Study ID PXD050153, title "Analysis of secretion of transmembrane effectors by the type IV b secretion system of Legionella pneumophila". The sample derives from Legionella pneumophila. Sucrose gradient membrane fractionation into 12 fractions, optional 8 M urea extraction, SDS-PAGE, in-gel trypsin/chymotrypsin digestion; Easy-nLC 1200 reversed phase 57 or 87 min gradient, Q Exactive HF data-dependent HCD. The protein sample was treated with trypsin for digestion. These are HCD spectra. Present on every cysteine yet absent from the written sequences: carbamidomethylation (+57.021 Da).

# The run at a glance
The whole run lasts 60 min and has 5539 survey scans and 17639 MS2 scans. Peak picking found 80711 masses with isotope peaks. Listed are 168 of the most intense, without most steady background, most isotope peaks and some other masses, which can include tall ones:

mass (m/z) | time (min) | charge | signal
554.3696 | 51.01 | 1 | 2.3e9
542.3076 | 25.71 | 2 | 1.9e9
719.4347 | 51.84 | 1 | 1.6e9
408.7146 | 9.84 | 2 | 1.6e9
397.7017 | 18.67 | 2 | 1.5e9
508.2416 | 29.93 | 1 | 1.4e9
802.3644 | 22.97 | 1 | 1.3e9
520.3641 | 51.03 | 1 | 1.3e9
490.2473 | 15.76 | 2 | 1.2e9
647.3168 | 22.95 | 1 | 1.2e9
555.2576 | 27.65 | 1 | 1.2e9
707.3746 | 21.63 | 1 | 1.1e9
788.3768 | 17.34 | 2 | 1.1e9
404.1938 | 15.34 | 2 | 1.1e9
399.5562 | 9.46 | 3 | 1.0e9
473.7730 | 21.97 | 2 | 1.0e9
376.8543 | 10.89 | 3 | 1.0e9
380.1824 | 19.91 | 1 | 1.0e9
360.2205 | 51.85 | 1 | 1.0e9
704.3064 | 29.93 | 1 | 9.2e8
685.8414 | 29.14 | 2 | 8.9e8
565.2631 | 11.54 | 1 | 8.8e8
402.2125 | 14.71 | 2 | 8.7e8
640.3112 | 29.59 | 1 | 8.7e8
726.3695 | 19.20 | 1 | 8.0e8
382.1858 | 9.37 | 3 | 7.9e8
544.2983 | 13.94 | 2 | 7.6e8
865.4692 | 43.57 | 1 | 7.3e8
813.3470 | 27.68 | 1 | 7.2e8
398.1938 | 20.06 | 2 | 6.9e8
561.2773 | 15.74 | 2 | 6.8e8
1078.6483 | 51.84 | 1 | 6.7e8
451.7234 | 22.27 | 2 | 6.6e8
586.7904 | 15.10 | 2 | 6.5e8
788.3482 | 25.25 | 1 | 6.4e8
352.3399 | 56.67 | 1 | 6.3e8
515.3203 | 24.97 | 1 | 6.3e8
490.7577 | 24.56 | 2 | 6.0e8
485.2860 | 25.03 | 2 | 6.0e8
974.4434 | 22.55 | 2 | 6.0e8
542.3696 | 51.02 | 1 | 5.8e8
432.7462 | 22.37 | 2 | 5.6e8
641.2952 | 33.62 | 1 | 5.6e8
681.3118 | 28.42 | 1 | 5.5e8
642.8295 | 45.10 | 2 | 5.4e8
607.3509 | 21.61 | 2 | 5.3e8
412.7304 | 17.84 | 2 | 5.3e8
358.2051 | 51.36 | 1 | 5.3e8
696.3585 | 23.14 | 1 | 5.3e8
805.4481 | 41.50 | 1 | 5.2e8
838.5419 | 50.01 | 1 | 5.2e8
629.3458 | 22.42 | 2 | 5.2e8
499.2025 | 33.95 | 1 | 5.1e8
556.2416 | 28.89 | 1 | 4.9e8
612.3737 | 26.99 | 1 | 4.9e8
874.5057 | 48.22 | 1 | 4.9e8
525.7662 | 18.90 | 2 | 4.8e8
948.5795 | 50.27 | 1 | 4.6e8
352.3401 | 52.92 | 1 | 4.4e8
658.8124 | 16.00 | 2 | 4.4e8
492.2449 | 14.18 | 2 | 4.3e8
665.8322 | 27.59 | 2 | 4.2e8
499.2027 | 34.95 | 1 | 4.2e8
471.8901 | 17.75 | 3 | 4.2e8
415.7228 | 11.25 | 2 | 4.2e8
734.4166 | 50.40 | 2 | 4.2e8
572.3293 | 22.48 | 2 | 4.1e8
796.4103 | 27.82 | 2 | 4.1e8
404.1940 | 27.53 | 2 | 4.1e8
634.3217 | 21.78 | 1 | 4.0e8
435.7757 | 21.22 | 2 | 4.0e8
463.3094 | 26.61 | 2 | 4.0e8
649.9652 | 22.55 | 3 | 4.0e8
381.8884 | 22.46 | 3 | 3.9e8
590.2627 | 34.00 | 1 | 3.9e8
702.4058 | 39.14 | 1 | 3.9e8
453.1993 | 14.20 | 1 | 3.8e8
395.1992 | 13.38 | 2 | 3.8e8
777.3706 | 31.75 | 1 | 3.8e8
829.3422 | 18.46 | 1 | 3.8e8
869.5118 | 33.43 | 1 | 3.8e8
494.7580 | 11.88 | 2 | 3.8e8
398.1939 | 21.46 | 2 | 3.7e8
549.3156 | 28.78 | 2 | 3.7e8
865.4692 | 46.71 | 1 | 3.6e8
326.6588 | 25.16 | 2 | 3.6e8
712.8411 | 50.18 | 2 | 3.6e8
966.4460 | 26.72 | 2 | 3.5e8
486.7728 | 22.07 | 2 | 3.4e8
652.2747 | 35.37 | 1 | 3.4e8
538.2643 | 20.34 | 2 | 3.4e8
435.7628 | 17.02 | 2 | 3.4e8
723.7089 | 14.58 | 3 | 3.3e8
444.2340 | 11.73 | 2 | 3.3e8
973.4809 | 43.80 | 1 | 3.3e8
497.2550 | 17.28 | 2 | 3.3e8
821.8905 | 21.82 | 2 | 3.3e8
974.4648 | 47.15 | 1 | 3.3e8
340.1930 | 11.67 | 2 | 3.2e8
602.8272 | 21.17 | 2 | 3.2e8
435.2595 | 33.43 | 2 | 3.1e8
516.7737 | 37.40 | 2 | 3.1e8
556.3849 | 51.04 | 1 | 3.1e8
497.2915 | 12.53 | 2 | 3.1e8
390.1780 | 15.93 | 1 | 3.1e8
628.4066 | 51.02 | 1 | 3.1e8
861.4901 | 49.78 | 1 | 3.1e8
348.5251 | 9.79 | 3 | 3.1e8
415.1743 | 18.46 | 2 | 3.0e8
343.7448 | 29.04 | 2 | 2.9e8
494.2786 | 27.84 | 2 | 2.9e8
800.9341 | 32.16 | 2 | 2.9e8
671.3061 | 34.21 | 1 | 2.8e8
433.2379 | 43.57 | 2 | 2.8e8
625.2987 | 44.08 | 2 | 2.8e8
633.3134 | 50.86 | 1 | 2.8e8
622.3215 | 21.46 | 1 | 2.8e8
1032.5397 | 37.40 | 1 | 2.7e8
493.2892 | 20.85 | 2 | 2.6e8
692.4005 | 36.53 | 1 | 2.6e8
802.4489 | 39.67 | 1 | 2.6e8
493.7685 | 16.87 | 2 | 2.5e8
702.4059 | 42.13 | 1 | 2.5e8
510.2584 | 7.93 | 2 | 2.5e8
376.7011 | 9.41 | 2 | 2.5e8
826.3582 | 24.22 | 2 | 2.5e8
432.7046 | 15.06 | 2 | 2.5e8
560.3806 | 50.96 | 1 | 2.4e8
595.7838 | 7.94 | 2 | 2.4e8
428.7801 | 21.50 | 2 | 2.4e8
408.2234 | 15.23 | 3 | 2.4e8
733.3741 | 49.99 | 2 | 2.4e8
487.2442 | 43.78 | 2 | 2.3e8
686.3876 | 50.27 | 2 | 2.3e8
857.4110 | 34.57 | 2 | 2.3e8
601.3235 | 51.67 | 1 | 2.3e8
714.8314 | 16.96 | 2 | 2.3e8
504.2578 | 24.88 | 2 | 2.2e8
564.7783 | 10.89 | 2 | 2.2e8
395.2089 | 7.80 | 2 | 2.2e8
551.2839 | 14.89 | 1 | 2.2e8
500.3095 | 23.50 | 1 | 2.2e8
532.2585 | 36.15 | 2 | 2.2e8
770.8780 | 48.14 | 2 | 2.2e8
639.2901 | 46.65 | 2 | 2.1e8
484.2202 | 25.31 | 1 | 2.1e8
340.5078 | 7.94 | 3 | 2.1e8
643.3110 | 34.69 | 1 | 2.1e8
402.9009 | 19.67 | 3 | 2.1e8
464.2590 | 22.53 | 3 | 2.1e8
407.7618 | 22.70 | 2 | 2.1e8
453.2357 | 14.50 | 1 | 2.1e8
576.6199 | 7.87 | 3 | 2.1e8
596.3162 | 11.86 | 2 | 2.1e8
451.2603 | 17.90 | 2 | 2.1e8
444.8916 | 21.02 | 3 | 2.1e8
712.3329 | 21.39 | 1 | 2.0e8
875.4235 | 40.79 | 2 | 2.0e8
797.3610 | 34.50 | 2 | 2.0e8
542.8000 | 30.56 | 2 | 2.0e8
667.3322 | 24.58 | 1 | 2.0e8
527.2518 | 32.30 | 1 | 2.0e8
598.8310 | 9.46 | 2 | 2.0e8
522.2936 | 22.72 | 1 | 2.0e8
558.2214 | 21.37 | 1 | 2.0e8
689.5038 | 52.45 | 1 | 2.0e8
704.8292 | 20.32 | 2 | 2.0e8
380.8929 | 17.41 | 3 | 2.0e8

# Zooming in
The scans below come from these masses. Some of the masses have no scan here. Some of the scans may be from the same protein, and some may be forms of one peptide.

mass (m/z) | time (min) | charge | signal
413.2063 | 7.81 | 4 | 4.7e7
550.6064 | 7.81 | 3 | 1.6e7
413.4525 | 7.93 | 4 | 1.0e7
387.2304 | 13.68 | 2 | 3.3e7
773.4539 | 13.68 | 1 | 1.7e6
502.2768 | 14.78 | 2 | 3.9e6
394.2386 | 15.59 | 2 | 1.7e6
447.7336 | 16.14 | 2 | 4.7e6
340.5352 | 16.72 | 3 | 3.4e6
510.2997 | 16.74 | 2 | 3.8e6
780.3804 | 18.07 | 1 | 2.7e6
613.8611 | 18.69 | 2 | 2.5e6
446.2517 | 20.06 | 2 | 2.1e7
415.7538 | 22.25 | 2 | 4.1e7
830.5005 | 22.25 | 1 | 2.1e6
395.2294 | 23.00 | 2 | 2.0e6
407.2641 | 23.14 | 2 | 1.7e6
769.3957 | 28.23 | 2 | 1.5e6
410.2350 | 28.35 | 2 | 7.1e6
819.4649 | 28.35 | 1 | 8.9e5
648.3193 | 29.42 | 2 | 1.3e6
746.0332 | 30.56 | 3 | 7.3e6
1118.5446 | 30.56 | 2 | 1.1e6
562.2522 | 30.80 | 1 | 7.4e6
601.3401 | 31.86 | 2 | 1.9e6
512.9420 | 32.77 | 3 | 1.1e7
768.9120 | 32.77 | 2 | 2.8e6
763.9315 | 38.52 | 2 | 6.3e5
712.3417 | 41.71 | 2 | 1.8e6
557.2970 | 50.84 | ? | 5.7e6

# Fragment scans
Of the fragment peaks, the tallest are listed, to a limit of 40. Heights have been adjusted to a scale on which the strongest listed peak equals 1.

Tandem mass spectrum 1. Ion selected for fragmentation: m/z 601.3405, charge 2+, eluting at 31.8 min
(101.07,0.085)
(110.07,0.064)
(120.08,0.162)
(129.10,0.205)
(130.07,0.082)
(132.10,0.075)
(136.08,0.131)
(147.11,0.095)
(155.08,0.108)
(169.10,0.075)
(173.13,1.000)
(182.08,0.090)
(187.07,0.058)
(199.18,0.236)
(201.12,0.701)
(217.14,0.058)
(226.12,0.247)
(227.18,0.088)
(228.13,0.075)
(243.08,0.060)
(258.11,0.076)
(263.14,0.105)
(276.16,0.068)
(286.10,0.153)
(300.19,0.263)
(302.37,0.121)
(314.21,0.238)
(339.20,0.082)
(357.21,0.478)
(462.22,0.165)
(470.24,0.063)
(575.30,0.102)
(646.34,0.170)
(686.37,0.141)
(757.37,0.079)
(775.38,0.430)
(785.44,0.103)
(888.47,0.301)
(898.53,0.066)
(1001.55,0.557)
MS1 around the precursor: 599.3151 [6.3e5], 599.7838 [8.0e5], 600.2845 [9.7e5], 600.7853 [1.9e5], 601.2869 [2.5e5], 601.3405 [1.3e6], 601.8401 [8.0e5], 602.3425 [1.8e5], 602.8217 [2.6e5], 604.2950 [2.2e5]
Peak labels: 147.11 y1, 276.16 y2, 462.22 y4, 575.30 y5, 646.34 y6, 775.38 y7, 888.47 y8, 1001.55 y9, 201.12 b2, 314.21 b3, 129.10 y1-H2O, 757.37 y7-H2O, 173.13 a2, 187.07 internal-GE, 199.18 internal-LI-CO, 227.18 internal-LI
Candidate: TVLIEALGEEK, probability 99%

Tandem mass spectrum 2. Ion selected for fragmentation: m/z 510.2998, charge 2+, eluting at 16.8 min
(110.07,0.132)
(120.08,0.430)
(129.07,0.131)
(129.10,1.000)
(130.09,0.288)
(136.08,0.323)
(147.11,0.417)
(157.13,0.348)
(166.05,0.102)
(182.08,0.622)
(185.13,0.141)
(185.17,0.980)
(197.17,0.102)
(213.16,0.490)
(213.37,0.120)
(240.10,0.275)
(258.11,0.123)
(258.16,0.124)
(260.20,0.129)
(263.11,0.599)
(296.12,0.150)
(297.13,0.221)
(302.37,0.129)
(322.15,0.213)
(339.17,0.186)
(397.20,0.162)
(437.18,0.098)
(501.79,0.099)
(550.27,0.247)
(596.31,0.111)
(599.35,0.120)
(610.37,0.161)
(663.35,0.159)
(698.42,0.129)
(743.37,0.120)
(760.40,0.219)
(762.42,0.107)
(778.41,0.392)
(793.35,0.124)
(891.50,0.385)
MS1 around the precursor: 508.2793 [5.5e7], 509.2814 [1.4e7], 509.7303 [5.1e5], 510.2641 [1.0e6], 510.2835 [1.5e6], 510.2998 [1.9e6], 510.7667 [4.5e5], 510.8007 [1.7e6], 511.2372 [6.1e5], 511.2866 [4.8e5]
Peak labels: 147.11 y1, 260.20 y2, 778.41 y6, 891.50 y7, 760.40 b6, 129.10 y1-H2O, 130.09 y1-NH3, 596.31 b5-NH3, 743.37 b6-NH3, 501.79 parent-NH3 2+, 120.08 immonium F
Candidate: KLEQNFIK, probability 99%

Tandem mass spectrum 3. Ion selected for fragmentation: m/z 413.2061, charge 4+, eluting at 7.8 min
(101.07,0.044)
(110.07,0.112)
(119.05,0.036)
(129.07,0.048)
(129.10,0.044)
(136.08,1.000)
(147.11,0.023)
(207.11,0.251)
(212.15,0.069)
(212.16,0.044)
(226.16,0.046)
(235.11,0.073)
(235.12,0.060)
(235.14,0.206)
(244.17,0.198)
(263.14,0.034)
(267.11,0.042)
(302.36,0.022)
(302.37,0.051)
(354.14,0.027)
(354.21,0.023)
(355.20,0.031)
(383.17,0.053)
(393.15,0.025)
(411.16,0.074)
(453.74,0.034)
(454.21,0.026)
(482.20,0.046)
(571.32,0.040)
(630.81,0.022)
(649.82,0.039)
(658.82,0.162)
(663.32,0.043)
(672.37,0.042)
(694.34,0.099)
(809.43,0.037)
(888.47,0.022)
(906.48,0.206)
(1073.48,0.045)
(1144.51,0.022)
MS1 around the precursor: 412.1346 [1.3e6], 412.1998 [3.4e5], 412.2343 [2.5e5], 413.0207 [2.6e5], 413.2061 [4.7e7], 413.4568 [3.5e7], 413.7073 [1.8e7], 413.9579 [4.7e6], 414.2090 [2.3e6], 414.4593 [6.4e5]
Peak labels: 147.11 y1, 244.17 y2, 571.32 y5, 672.37 y6, 809.43 y7, 906.48 y8, 453.74 y8 2+, 658.82 y12 2+, 694.34 y13 2+, 263.14 b2, 129.10 y1-H2O, 226.16 y2-H2O, 354.21 y3-H2O, 355.20 y3-NH3, 888.47 y8-H2O, 649.82 y12-H2O 2+, 235.14 a2, 129.07 internal-AG, 207.11 internal-YA-CO, 235.11 internal-YA, 235.12 internal-HP, 267.11 internal-EH, 354.14 internal-SEH, 411.16 internal-GSEH, 663.32 internal-PHTAQQ, 101.07 immonium Q, 110.07 immonium H, 136.08 immonium Y
Candidate: VYAGSEHPHTAQQPK, probability 99%

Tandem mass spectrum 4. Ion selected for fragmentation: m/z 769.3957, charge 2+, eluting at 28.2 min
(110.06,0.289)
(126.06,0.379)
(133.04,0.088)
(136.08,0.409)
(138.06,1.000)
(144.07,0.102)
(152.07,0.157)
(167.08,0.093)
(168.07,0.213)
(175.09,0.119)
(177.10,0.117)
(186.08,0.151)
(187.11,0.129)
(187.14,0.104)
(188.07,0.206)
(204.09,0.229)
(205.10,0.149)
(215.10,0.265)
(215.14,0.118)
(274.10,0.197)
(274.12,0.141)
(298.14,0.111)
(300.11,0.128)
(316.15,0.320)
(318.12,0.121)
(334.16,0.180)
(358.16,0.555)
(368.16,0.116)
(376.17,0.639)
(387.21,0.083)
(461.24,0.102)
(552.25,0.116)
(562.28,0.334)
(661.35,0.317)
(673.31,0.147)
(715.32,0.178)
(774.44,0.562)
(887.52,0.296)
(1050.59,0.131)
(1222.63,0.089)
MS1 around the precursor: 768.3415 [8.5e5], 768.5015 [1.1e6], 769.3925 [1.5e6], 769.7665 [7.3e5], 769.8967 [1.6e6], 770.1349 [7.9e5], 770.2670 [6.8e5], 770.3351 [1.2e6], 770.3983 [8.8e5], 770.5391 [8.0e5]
Peak labels: 461.24 y4, 562.28 y5, 661.35 y6, 774.44 y7, 887.52 y8, 1050.59 y9, 1222.63 y11, 215.10 b2, 316.15 b3, 298.14 b3-H2O, 187.11 a2, 274.10 internal-DTG, 136.08 immonium Y
Candidate: VDTGDYIIVTNAEK, probability 99%

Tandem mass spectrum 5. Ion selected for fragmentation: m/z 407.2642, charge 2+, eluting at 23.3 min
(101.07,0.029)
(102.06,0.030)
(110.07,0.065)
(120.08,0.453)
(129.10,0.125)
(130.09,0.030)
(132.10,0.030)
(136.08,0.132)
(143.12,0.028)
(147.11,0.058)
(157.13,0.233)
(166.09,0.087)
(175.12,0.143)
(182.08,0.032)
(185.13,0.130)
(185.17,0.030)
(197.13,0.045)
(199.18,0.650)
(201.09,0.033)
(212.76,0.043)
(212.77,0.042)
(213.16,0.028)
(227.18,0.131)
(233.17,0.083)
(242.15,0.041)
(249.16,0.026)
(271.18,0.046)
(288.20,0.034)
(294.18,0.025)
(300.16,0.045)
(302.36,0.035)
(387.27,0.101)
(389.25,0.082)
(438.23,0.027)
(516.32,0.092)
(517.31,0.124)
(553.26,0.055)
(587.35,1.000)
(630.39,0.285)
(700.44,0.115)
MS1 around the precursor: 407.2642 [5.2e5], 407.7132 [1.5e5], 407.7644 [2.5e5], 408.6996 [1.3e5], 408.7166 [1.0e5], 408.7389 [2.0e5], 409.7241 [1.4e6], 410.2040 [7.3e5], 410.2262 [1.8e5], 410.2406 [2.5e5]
Peak labels: 175.12 y1, 288.20 y2, 387.27 y3, 516.32 y4, 587.35 y5, 294.18 y5 2+, 700.44 y6, 227.18 b2, 271.18 y2-NH3, 199.18 a2, 157.13 internal-IA-CO, 185.13 internal-IA, 185.17 internal-VI-CO, 201.09 internal-AE, 213.16 internal-VI, 300.16 internal-AEV, 102.06 immonium E
Candidate: LIAEVIR, probability 95%

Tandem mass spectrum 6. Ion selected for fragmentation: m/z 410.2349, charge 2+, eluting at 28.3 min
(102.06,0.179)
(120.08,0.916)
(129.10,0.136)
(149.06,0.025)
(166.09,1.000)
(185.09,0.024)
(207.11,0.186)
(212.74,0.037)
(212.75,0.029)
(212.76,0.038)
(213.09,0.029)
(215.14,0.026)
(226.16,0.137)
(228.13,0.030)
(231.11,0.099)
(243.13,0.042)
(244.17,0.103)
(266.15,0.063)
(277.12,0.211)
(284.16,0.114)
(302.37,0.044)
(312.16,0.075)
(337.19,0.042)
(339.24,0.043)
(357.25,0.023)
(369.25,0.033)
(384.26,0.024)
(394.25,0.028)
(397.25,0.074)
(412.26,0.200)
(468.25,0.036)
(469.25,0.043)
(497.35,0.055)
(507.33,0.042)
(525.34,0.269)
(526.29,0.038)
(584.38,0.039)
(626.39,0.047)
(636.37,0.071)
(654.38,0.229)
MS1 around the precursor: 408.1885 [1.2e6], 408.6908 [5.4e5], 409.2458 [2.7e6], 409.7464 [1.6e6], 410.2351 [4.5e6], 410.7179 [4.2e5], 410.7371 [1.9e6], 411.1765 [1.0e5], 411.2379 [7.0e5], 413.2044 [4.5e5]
Peak labels: 166.09 y1, 226.16 b2, 412.26 b4, 525.34 b5, 654.38 b6, 277.12 y2-H2O, 394.25 b4-H2O, 507.33 b5-H2O, 636.37 b6-H2O, 384.26 a4, 497.35 a5, 626.39 a6, 185.09 internal-PS, 215.14 internal-LE-CO, 243.13 internal-LE, 266.15 internal-PSV-H2O, 284.16 internal-PSV, 397.25 internal-PSVL, 526.29 internal-PSVLE, 102.06 immonium E, 120.08 immonium F
Candidate: KPSVLEF, probability 95%

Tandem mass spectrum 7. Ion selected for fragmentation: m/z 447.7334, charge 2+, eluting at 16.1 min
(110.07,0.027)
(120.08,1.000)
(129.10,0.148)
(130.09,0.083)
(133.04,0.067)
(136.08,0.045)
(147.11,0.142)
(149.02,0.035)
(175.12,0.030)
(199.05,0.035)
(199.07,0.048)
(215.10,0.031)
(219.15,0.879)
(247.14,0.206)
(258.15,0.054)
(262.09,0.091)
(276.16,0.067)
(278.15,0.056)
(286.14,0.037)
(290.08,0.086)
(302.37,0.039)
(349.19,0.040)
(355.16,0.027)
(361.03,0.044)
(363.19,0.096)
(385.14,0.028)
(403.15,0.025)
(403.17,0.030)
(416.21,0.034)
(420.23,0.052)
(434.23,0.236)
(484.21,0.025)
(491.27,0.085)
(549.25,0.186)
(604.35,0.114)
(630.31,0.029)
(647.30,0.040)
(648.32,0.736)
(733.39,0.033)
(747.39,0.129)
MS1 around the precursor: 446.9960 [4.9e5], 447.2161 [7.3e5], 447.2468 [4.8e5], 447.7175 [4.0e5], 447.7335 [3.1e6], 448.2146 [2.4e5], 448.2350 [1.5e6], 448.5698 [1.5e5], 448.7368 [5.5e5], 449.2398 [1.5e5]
Peak labels: 147.11 y1, 276.16 y2, 363.19 y3, 434.23 y4, 549.25 y5, 648.32 y6, 747.39 y7, 247.14 b2, 129.10 y1-H2O, 130.09 y1-NH3, 258.15 y2-H2O, 416.21 y4-H2O, 630.31 y6-H2O, 219.15 a2, 215.10 internal-VD, 286.14 internal-VDA, 403.15 internal-DASE, 120.08 immonium F
Candidate: FVVDASEK, probability 99%

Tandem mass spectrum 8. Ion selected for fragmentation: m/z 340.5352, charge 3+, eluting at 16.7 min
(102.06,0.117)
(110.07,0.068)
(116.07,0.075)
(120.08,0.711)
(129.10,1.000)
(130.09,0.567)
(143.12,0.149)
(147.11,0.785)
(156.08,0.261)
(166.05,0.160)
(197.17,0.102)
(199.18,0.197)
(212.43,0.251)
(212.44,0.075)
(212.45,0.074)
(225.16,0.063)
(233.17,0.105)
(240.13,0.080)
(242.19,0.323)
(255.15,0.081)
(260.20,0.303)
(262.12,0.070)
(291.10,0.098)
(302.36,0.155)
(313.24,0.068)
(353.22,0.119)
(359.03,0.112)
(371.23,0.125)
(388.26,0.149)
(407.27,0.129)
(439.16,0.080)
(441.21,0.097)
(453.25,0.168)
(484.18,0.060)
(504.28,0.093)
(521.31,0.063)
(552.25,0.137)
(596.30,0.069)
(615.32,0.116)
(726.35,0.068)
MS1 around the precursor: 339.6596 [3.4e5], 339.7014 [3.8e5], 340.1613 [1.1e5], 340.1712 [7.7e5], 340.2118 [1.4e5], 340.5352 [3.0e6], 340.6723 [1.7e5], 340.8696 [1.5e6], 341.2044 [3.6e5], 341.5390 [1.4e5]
Peak labels: 147.11 y1, 260.20 y2, 407.27 y3, 521.31 y4, 242.19 b2, 371.23 b3, 129.10 y1-H2O, 130.09 y1-NH3, 504.28 y4-NH3, 225.16 b2-NH3, 353.22 b3-H2O, 596.30 b5-NH3, 262.12 internal-NF, 102.06 immonium E, 120.08 immonium F
Candidate: KLEQNFIK, probability 99%

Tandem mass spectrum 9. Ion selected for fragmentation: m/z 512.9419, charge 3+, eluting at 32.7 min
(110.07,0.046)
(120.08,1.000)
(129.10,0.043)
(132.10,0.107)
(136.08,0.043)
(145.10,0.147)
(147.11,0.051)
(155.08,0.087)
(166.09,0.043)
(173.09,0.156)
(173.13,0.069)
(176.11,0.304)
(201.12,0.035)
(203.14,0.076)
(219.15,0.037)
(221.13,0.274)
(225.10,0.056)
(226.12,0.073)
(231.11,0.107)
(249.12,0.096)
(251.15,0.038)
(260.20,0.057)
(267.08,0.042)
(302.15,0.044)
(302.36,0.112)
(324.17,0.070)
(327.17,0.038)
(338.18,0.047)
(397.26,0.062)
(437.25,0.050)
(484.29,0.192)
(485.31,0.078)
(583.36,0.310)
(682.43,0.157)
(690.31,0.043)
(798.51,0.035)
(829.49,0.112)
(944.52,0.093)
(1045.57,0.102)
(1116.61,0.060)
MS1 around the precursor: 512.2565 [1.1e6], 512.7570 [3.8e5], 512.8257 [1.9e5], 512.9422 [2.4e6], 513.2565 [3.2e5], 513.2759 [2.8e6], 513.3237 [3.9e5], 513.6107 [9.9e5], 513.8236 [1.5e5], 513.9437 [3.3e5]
Peak labels: 147.11 y1, 260.20 y2, 397.26 y3, 484.29 y4, 583.36 y5, 682.43 y6, 829.49 y7, 944.52 y8, 1045.57 y9, 1116.61 y10, 249.12 b2, 129.10 y1-H2O, 231.11 b2-H2O, 302.15 b3-H2O, 690.31 b7-H2O, 221.13 a2, 145.10 internal-TA-CO, 155.08 internal-TA-H2O, 173.09 internal-TA, 225.10 internal-SH, 251.15 internal-HI, 324.17 internal-VSH, 338.18 internal-SHI, 437.25 internal-VSHI, 110.07 immonium H, 120.08 immonium F
Candidate: FTATATDFVVSHIK, probability 99%

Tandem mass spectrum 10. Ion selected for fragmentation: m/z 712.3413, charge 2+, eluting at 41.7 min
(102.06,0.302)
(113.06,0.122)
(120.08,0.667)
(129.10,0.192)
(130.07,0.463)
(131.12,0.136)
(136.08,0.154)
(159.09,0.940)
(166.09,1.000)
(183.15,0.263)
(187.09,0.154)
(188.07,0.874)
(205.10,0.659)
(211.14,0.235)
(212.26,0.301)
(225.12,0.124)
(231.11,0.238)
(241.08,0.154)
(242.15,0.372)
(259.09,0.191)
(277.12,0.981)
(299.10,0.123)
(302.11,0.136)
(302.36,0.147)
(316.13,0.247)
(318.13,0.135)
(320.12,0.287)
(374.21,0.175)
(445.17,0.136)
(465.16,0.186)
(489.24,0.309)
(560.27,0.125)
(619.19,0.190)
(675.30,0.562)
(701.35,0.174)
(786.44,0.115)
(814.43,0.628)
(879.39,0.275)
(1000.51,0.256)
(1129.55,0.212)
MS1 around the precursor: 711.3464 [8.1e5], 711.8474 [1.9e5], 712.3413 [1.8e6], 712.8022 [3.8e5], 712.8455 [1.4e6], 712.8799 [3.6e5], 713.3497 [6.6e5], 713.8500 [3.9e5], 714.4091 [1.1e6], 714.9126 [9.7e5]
Peak labels: 166.09 y1, 701.35 b6, 814.43 b7, 1000.51 b8, 1129.55 b9, 277.12 y2-H2O, 786.44 a7, 445.17 internal-WEE, 102.06 immonium E, 120.08 immonium F, 159.09 immonium W
Candidate: KIDQSEIWEEF, probability 99%

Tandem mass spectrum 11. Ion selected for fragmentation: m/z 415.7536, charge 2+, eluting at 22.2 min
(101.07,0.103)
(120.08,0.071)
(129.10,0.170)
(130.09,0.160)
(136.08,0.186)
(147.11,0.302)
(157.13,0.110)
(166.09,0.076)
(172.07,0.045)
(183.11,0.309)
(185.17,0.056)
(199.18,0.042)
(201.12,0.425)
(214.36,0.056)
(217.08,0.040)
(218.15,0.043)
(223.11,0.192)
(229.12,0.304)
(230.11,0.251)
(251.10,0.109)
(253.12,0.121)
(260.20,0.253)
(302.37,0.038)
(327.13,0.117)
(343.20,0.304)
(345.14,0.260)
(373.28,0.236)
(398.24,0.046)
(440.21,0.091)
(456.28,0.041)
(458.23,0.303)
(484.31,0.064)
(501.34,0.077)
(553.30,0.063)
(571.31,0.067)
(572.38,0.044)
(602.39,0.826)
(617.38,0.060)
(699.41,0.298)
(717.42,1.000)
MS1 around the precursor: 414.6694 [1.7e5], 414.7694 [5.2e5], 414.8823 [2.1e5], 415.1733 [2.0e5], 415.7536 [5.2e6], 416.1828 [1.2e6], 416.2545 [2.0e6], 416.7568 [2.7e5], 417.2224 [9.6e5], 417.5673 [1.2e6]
Peak labels: 147.11 y1, 260.20 y2, 373.28 y3, 501.34 y4, 602.39 y5, 717.42 y6, 229.12 b2, 458.23 b4, 571.31 b5, 129.10 y1-H2O, 130.09 y1-NH3, 484.31 y4-NH3, 699.41 y6-H2O, 440.21 b4-H2O, 553.30 b5-H2O, 201.12 a2, 217.08 internal-DT, 230.11 internal-TQ, 327.13 internal-DTQ-H2O, 343.20 internal-TQL, 345.14 internal-DTQ, 456.28 internal-TQLL, 101.07 immonium Q
Candidate: LDTQLLK, probability 99%

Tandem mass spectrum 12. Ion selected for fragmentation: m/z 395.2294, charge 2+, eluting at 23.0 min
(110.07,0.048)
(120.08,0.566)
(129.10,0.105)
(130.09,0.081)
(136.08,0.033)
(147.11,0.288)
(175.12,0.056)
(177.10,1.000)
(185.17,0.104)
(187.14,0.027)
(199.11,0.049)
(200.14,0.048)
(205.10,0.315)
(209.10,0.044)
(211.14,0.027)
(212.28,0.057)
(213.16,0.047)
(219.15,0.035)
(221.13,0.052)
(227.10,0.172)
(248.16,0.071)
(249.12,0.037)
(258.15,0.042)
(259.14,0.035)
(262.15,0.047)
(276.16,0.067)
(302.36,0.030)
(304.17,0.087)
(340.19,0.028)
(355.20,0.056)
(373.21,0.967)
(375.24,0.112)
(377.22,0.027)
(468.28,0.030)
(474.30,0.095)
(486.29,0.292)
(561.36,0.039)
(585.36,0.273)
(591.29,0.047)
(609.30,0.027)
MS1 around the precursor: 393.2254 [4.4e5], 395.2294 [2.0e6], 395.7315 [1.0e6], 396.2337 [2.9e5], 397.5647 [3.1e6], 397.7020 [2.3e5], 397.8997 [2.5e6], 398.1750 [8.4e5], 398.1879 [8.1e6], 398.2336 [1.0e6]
Peak labels: 147.11 y1, 276.16 y2, 373.21 y3, 486.29 y4, 585.36 y5, 205.10 b2, 304.17 b3, 129.10 y1-H2O, 130.09 y1-NH3, 258.15 y2-H2O, 355.20 y3-H2O, 468.28 y4-H2O, 177.10 a2, 185.17 internal-VL-CO, 199.11 internal-PE-CO, 211.14 internal-LP, 213.16 internal-VL, 227.10 internal-PE, 340.19 internal-LPE, 120.08 immonium F
Candidate: GFVLPEK, probability 95%

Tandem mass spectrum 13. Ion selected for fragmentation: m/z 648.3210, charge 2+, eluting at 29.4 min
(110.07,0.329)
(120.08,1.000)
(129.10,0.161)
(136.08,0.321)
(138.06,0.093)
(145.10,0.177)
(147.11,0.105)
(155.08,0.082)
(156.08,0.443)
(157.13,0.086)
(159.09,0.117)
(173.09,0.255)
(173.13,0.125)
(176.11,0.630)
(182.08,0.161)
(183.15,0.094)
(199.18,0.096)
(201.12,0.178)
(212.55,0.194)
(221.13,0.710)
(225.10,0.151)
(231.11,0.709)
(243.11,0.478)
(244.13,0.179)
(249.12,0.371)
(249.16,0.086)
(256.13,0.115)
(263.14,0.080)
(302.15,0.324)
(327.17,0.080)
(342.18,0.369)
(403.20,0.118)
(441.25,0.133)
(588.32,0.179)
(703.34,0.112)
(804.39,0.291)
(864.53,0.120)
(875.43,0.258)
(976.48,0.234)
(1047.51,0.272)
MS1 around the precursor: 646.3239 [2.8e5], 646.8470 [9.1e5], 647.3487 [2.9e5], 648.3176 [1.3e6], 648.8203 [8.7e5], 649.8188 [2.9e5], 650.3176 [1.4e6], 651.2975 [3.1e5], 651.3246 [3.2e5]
Relative to scan 9, the neutral mass is about 241.18 Da lighter. The peaks in common include that scan's b2. Shifted by that mass: scan 9's y3 to 156.08 (y1 here), y4 to 243.11 (y2 here), y5 to 342.18 (y3 here), y6 to 441.25 (y4 here), y7 to 588.32 (y5 here).
Peak labels: 156.08 y1, 243.11 y2, 342.18 y3, 441.25 y4, 588.32 y5, 703.34 y6, 804.39 y7, 875.43 y8, 976.48 y9, 1047.51 y10, 249.12 b2, 225.10 y2-H2O, 231.11 b2-H2O, 302.15 b3-H2O, 403.20 b4-H2O, 221.13 a2, 145.10 internal-TA-CO, 155.08 internal-TA-H2O, 173.09 internal-TA, 244.13 internal-ATA, 110.07 immonium H, 120.08 immonium F
Candidate: FTATATDFVVSH, probability 99%

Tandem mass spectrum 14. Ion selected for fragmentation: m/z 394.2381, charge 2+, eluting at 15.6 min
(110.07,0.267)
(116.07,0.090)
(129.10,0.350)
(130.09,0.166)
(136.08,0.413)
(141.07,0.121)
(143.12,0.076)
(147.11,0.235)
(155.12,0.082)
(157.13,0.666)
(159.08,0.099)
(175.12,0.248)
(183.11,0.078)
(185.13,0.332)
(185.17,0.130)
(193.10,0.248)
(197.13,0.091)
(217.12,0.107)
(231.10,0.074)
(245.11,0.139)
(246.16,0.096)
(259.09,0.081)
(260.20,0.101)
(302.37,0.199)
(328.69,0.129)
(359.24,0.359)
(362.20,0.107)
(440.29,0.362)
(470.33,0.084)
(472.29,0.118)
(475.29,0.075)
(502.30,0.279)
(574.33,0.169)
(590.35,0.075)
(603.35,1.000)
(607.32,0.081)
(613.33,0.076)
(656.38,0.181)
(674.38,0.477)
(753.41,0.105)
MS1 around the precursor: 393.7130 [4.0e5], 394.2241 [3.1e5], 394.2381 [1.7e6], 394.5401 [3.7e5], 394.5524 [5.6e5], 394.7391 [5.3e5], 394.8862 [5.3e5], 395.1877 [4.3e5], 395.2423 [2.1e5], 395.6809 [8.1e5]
Peak labels: 175.12 y1, 246.16 y2, 359.24 y3, 502.30 y4, 603.35 y5, 674.38 y6, 185.13 b2, 656.38 y6-H2O, 328.69 y6-H2O 2+, 157.13 a2, 217.12 internal-TE(me)-CO, 245.11 internal-TE(me)
Candidate: LATE(me)IAR, probability 90%

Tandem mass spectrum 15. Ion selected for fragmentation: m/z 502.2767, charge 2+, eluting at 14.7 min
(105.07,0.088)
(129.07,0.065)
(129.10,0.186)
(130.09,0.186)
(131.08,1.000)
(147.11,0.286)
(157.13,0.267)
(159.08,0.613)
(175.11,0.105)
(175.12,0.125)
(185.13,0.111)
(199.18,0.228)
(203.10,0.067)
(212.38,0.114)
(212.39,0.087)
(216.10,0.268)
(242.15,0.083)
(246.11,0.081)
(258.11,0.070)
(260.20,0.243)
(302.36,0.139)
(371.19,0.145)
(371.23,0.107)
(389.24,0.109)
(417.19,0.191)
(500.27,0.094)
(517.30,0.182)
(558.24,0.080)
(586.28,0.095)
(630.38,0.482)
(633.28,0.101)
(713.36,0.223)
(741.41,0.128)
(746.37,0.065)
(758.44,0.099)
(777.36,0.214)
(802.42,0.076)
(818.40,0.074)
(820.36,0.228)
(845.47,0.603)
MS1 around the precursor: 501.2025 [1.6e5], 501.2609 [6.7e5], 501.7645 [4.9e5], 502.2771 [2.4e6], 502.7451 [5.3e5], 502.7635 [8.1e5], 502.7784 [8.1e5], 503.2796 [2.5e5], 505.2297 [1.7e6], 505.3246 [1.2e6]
Peak labels: 147.11 y1, 260.20 y2, 389.24 y3, 517.30 y4, 630.38 y5, 758.44 y6, 845.47 y7, 159.08 b2, 246.11 b3, 129.10 y1-H2O, 130.09 y1-NH3, 371.23 y3-H2O, 500.27 y4-NH3, 741.41 y6-NH3, 131.08 a2, 216.10 internal-SQ, 242.15 internal-QL, 258.11 internal-QE, 371.19 internal-LQE
Candidate: SASQLQEIK, probability 99%

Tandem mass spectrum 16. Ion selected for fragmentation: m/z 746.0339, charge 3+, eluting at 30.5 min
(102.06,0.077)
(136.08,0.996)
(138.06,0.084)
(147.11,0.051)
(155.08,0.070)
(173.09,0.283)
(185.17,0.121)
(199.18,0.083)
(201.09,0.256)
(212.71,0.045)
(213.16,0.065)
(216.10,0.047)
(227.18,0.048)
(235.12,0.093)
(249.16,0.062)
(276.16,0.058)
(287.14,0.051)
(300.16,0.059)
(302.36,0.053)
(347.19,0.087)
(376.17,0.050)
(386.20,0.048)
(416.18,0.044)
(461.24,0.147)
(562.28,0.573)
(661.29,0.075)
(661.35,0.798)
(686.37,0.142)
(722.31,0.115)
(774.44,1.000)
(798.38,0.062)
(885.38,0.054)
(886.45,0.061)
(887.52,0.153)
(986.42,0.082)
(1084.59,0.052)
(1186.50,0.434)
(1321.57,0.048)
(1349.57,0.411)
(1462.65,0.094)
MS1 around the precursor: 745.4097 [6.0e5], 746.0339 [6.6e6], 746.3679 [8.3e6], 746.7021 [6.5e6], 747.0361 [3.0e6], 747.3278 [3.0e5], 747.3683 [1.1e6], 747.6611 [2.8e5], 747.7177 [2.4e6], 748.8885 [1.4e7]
Relative to scan 4, this peptide measures about 698.30 Da heavier. The peaks in common include scan 4's y4, y5, y6, y7 and y8.
Peak labels: 147.11 y1, 276.16 y2, 347.19 y3, 461.24 y4, 562.28 y5, 661.35 y6, 774.44 y7, 887.52 y8, 886.45 y16 2+, 201.09 b2, 798.38 b7, 1186.50 b11, 1349.57 b12, 1462.65 b13, 173.09 a2, 1321.57 a12, 185.17 internal-IV-CO, 199.18 internal-II-CO, 213.16 internal-IV, 216.10 internal-TN, 227.18 internal-II, 235.12 internal-PH, 287.14 internal-TNA, 386.20 internal-VTNA, 416.18 internal-TNAE, 102.06 immonium E, 136.08 immonium Y
Candidate: AEYTPHVDTGDYIIVTNAEK, probability 99%

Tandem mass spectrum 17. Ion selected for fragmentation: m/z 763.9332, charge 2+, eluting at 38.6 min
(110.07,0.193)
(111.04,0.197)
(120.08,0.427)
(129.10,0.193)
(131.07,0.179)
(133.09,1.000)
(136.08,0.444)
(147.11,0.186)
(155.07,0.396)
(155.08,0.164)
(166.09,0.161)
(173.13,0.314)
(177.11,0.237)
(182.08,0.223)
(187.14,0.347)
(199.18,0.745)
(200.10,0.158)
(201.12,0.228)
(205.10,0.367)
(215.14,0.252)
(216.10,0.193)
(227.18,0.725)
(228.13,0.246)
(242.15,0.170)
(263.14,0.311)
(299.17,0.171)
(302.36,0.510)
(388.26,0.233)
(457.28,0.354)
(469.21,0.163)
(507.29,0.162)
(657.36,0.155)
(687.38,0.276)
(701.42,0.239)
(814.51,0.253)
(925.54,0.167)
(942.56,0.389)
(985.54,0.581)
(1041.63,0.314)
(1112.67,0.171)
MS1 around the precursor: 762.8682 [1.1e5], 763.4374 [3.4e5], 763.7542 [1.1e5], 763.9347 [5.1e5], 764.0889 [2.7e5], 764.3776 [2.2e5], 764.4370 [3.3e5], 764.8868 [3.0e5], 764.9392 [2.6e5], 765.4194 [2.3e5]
Peak labels: 147.11 y1, 388.26 y3, 701.42 y6, 814.51 y7, 942.56 y8, 1041.63 y9, 1112.67 y10, 200.10 b3, 129.10 y1-H2O, 925.54 y8-NH3, 469.21 b6-NH3
Candidate: GAATNAVQIAEILQK, probability 99%

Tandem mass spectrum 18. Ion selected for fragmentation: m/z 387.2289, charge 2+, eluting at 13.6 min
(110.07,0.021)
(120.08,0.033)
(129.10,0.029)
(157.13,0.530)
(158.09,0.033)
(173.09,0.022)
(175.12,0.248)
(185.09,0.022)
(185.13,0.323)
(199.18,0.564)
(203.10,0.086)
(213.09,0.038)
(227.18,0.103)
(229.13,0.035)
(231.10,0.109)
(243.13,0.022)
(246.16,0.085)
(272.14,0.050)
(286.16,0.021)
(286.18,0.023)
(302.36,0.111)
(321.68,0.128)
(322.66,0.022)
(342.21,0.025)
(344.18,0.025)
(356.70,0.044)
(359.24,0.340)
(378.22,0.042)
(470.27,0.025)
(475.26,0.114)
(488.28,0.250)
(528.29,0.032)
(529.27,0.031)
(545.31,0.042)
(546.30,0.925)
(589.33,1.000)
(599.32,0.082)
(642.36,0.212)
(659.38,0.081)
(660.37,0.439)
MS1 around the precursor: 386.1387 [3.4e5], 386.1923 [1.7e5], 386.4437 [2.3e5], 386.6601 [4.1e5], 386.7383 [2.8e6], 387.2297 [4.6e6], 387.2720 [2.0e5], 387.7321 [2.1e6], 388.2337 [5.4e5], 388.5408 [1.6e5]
Compared with scan 14, the neutral mass is about 14.02 Da lighter. Recurring here: scan 14's b2, y1, y2 and y3. Shifted by that mass: that scan's y4 to 488.28, y5 to 589.33, y6 to 660.37.
Peak labels: 175.12 y1, 246.16 y2, 359.24 y3, 488.28 y4, 589.33 y5, 660.37 y6, 185.13 b2, 286.18 b3, 158.09 y1-NH3, 229.13 y2-NH3, 342.21 y3-NH3, 470.27 y4-H2O, 286.16 y5-H2O 2+, 642.36 y6-H2O, 321.68 y6-H2O 2+, 157.13 a2, 378.22 parent-H2O 2+, 173.09 internal-AT, 203.10 internal-TE-CO, 213.09 internal-TE-H2O, 231.10 internal-TE, 243.13 internal-EI, 344.18 internal-TEI
Candidate: LATEIAR, probability 99%

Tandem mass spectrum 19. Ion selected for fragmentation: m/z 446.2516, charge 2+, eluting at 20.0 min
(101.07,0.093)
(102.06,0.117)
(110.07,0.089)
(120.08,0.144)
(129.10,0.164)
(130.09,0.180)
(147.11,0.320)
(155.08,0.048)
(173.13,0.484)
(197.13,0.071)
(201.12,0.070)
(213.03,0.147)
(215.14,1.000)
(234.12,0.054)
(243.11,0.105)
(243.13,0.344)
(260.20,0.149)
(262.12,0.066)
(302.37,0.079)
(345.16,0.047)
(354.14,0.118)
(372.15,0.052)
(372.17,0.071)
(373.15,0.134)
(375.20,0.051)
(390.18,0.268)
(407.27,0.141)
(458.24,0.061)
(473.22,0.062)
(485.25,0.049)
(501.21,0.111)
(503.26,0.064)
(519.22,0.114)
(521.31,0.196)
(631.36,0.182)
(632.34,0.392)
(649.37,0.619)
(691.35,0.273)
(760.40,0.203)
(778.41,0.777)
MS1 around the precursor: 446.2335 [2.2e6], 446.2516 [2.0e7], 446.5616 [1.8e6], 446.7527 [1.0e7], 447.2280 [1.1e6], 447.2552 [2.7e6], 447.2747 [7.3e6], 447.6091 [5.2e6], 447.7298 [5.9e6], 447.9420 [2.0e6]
Compared with scan 8, the neutral mass is about 128.10 Da lighter. Recurring here: scan 8's y1, y2, y3 and y4. Moved by the same mass: that scan's b3 to 243.13 (b2 here).
Peak labels: 147.11 y1, 260.20 y2, 407.27 y3, 521.31 y4, 649.37 y5, 778.41 y6, 243.13 b2, 129.10 y1-H2O, 130.09 y1-NH3, 632.34 y5-NH3, 760.40 y6-H2O, 215.14 a2, 234.12 internal-NF-CO, 243.11 internal-QN, 262.12 internal-NF, 354.14 internal-EQN-H2O, 372.15 internal-EQN, 375.20 internal-NFI, 390.18 internal-QNF, 503.26 internal-QNFI, 519.22 internal-EQNF, 101.07 immonium Q, 102.06 immonium E, 120.08 immonium F
Candidate: LEQNFIK, probability 99%

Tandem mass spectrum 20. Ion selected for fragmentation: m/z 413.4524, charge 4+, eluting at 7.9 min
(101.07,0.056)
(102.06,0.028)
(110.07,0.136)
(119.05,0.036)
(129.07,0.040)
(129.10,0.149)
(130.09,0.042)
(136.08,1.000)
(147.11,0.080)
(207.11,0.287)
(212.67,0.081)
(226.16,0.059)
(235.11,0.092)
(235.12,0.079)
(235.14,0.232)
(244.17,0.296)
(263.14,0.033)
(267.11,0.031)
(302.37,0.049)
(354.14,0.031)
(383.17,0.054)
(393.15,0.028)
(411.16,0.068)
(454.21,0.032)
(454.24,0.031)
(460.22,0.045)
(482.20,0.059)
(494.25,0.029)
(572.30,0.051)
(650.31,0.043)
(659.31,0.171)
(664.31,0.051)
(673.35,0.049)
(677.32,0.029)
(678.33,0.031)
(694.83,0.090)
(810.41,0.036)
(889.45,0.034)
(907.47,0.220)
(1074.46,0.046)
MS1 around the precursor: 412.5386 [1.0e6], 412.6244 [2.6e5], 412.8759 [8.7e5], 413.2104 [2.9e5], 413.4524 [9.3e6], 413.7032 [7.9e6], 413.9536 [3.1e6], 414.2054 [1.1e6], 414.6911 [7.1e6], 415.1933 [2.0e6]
Compared with scan 3, the neutral mass is about 0.99 Da heavier. The peaks in common include scan 3's b2, y1 and y2. Shifted by that mass, divided by the ion's charge: that scan's y5 to 572.30, y6 to 673.35, y7 to 810.41, y8 to 907.47, y8 2+ to 454.24.
Peak labels: 147.11 y1, 244.17 y2, 572.30 y5, 673.35 y6, 810.41 y7, 907.47 y8, 454.24 y8 2+, 659.31 y12 2+, 694.83 y13 2+, 263.14 b2, 129.10 y1-H2O, 130.09 y1-NH3, 226.16 y2-H2O, 889.45 y8-H2O, 650.31 y12-H2O 2+, 460.22 b5-H2O, 235.14 a2, 129.07 internal-AG, 207.11 internal-YA-CO, 235.11 internal-YA, 235.12 internal-HP, 267.11 internal-EH, 354.14 internal-SEH, 411.16 internal-GSEH, 664.31 internal-PHTAQQ(deam), 101.07 immonium Q, 102.06 immonium E, 110.07 immonium H, 136.08 immonium Y
Candidate: VYAGSEHPHTAQQ(deam)PK, probability 50%; else VYAGSEHPHTAQ(deam)QPK, probability 45%
Same sequence; the site is what is uncertain.

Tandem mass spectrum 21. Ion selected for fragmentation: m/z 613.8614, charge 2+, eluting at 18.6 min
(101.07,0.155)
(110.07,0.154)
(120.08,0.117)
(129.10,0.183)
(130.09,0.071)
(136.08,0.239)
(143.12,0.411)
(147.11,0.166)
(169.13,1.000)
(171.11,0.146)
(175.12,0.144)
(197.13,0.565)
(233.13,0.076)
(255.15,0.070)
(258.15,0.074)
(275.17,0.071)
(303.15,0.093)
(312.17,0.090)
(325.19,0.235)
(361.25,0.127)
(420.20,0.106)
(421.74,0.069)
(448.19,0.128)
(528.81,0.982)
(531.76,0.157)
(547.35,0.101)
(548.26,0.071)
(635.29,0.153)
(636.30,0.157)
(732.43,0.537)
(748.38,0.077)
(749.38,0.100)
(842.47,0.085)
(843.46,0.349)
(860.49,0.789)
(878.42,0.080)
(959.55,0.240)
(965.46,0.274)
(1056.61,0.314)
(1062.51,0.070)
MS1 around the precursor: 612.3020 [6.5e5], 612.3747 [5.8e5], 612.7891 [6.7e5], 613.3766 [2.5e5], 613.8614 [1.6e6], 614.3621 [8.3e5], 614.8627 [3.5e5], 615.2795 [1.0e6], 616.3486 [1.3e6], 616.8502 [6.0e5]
Peak labels: 147.11 y1, 361.25 y3, 547.35 y5, 732.43 y7, 860.49 y8, 959.55 y9, 1056.61 y10, 528.81 y10 2+, 171.11 b2, 129.10 y1-H2O, 130.09 y1-NH3, 842.47 y8-H2O, 843.46 y8-NH3, 421.74 y8-H2O 2+, 143.12 a2, 169.13 internal-VP-CO, 197.13 internal-VP, 325.19 internal-PVQ, 101.07 immonium Q
Candidate: AVPVQGQSVTLK, probability 99%

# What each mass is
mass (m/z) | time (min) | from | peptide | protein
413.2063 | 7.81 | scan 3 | VYAGSEHPHTAQQPK | rplM
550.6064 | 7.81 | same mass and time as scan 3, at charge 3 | VYAGSEHPHTAQQPK | rplM
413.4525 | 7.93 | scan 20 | VYAGSEHPHTAQQ(deam)PK (site uncertain) | rplM
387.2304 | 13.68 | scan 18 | LATEIAR | rplM
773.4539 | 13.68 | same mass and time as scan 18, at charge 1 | LATEIAR | rplM
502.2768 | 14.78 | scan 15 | SASQLQEIK | Uncharacterized protein (A0A378K2E0)
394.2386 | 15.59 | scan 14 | LATE(me)IAR | rplM
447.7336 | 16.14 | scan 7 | FVVDASEK | rplM
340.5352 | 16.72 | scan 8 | KLEQNFIK | Uncharacterized protein in pal 5'region (P26880)
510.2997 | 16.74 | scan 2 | KLEQNFIK | Uncharacterized protein in pal 5'region (P26880)
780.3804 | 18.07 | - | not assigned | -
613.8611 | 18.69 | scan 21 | AVPVQGQSVTLK | Enhanced entry protein EnhB (A0AAN2UXY0)
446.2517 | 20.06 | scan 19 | LEQNFIK | Uncharacterized protein in pal 5'region (P26880)
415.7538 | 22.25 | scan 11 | LDTQLLK | Uncharacterized protein in pal 5'region (P26880)
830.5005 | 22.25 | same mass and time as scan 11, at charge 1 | LDTQLLK | Uncharacterized protein in pal 5'region (P26880)
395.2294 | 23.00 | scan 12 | GFVLPEK | Enhanced entry protein EnhB (A0AAN2UXY0)
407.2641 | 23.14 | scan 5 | LIAEVIR | fliG
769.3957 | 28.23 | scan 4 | VDTGDYIIVTNAEK | rplM
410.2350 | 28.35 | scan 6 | KPSVLEF | Uncharacterized protein in pal 5'region (P26880)
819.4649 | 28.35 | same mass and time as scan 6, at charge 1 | KPSVLEF | Uncharacterized protein in pal 5'region (P26880)
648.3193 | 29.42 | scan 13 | FTATATDFVVSH | Uncharacterized protein in pal 5'region (P26880)
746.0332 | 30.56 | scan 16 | AEYTPHVDTGDYIIVTNAEK | rplM
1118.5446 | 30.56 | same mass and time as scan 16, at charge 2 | AEYTPHVDTGDYIIVTNAEK | rplM
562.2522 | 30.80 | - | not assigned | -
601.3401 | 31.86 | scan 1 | TVLIEALGEEK | fliG
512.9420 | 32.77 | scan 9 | FTATATDFVVSHIK | Uncharacterized protein in pal 5'region (P26880)
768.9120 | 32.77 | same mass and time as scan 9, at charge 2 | FTATATDFVVSHIK | Uncharacterized protein in pal 5'region (P26880)
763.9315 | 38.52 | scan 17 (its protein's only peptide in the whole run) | GAATNAVQIAEILQK | asd (rests on one peptide)
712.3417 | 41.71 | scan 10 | KIDQSEIWEEF | Uncharacterized protein (A0A378K2E0)
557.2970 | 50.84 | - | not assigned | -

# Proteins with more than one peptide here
- Scans 1 and 5: 2 peptides of Flagellar motor switch protein FliG (fliG, A0A128J1G4). These scans cover residues 76-86 and 113-119 of its 329 residues.
- Scans 2, 6, 8, 9, 11, 13 and 19: 6 peptides of Uncharacterized protein in pal 5'region (P26880). These scans cover residues 23-43 and 88-101 of its 103 residues.
- Scans 3, 4, 7, 14, 16, 18 and 20: 5 peptides of Large ribosomal subunit protein uL13 (rplM, Q5ZS12). These scans cover residues 16-23, 28-34, 42-61 and 124-138 of its 144 residues.
- Scans 10 and 15: 2 peptides of Uncharacterized protein (JBK99_15460, A0A378K2E0). These scans cover residues 28-36 and 51-61 of its 61 residues.
- Scans 12 and 21: 2 peptides of Enhanced entry protein EnhB (JBK99_11455, A0AAN2UXY0). These scans cover residues 28-39 and 148-154 of its 154 residues.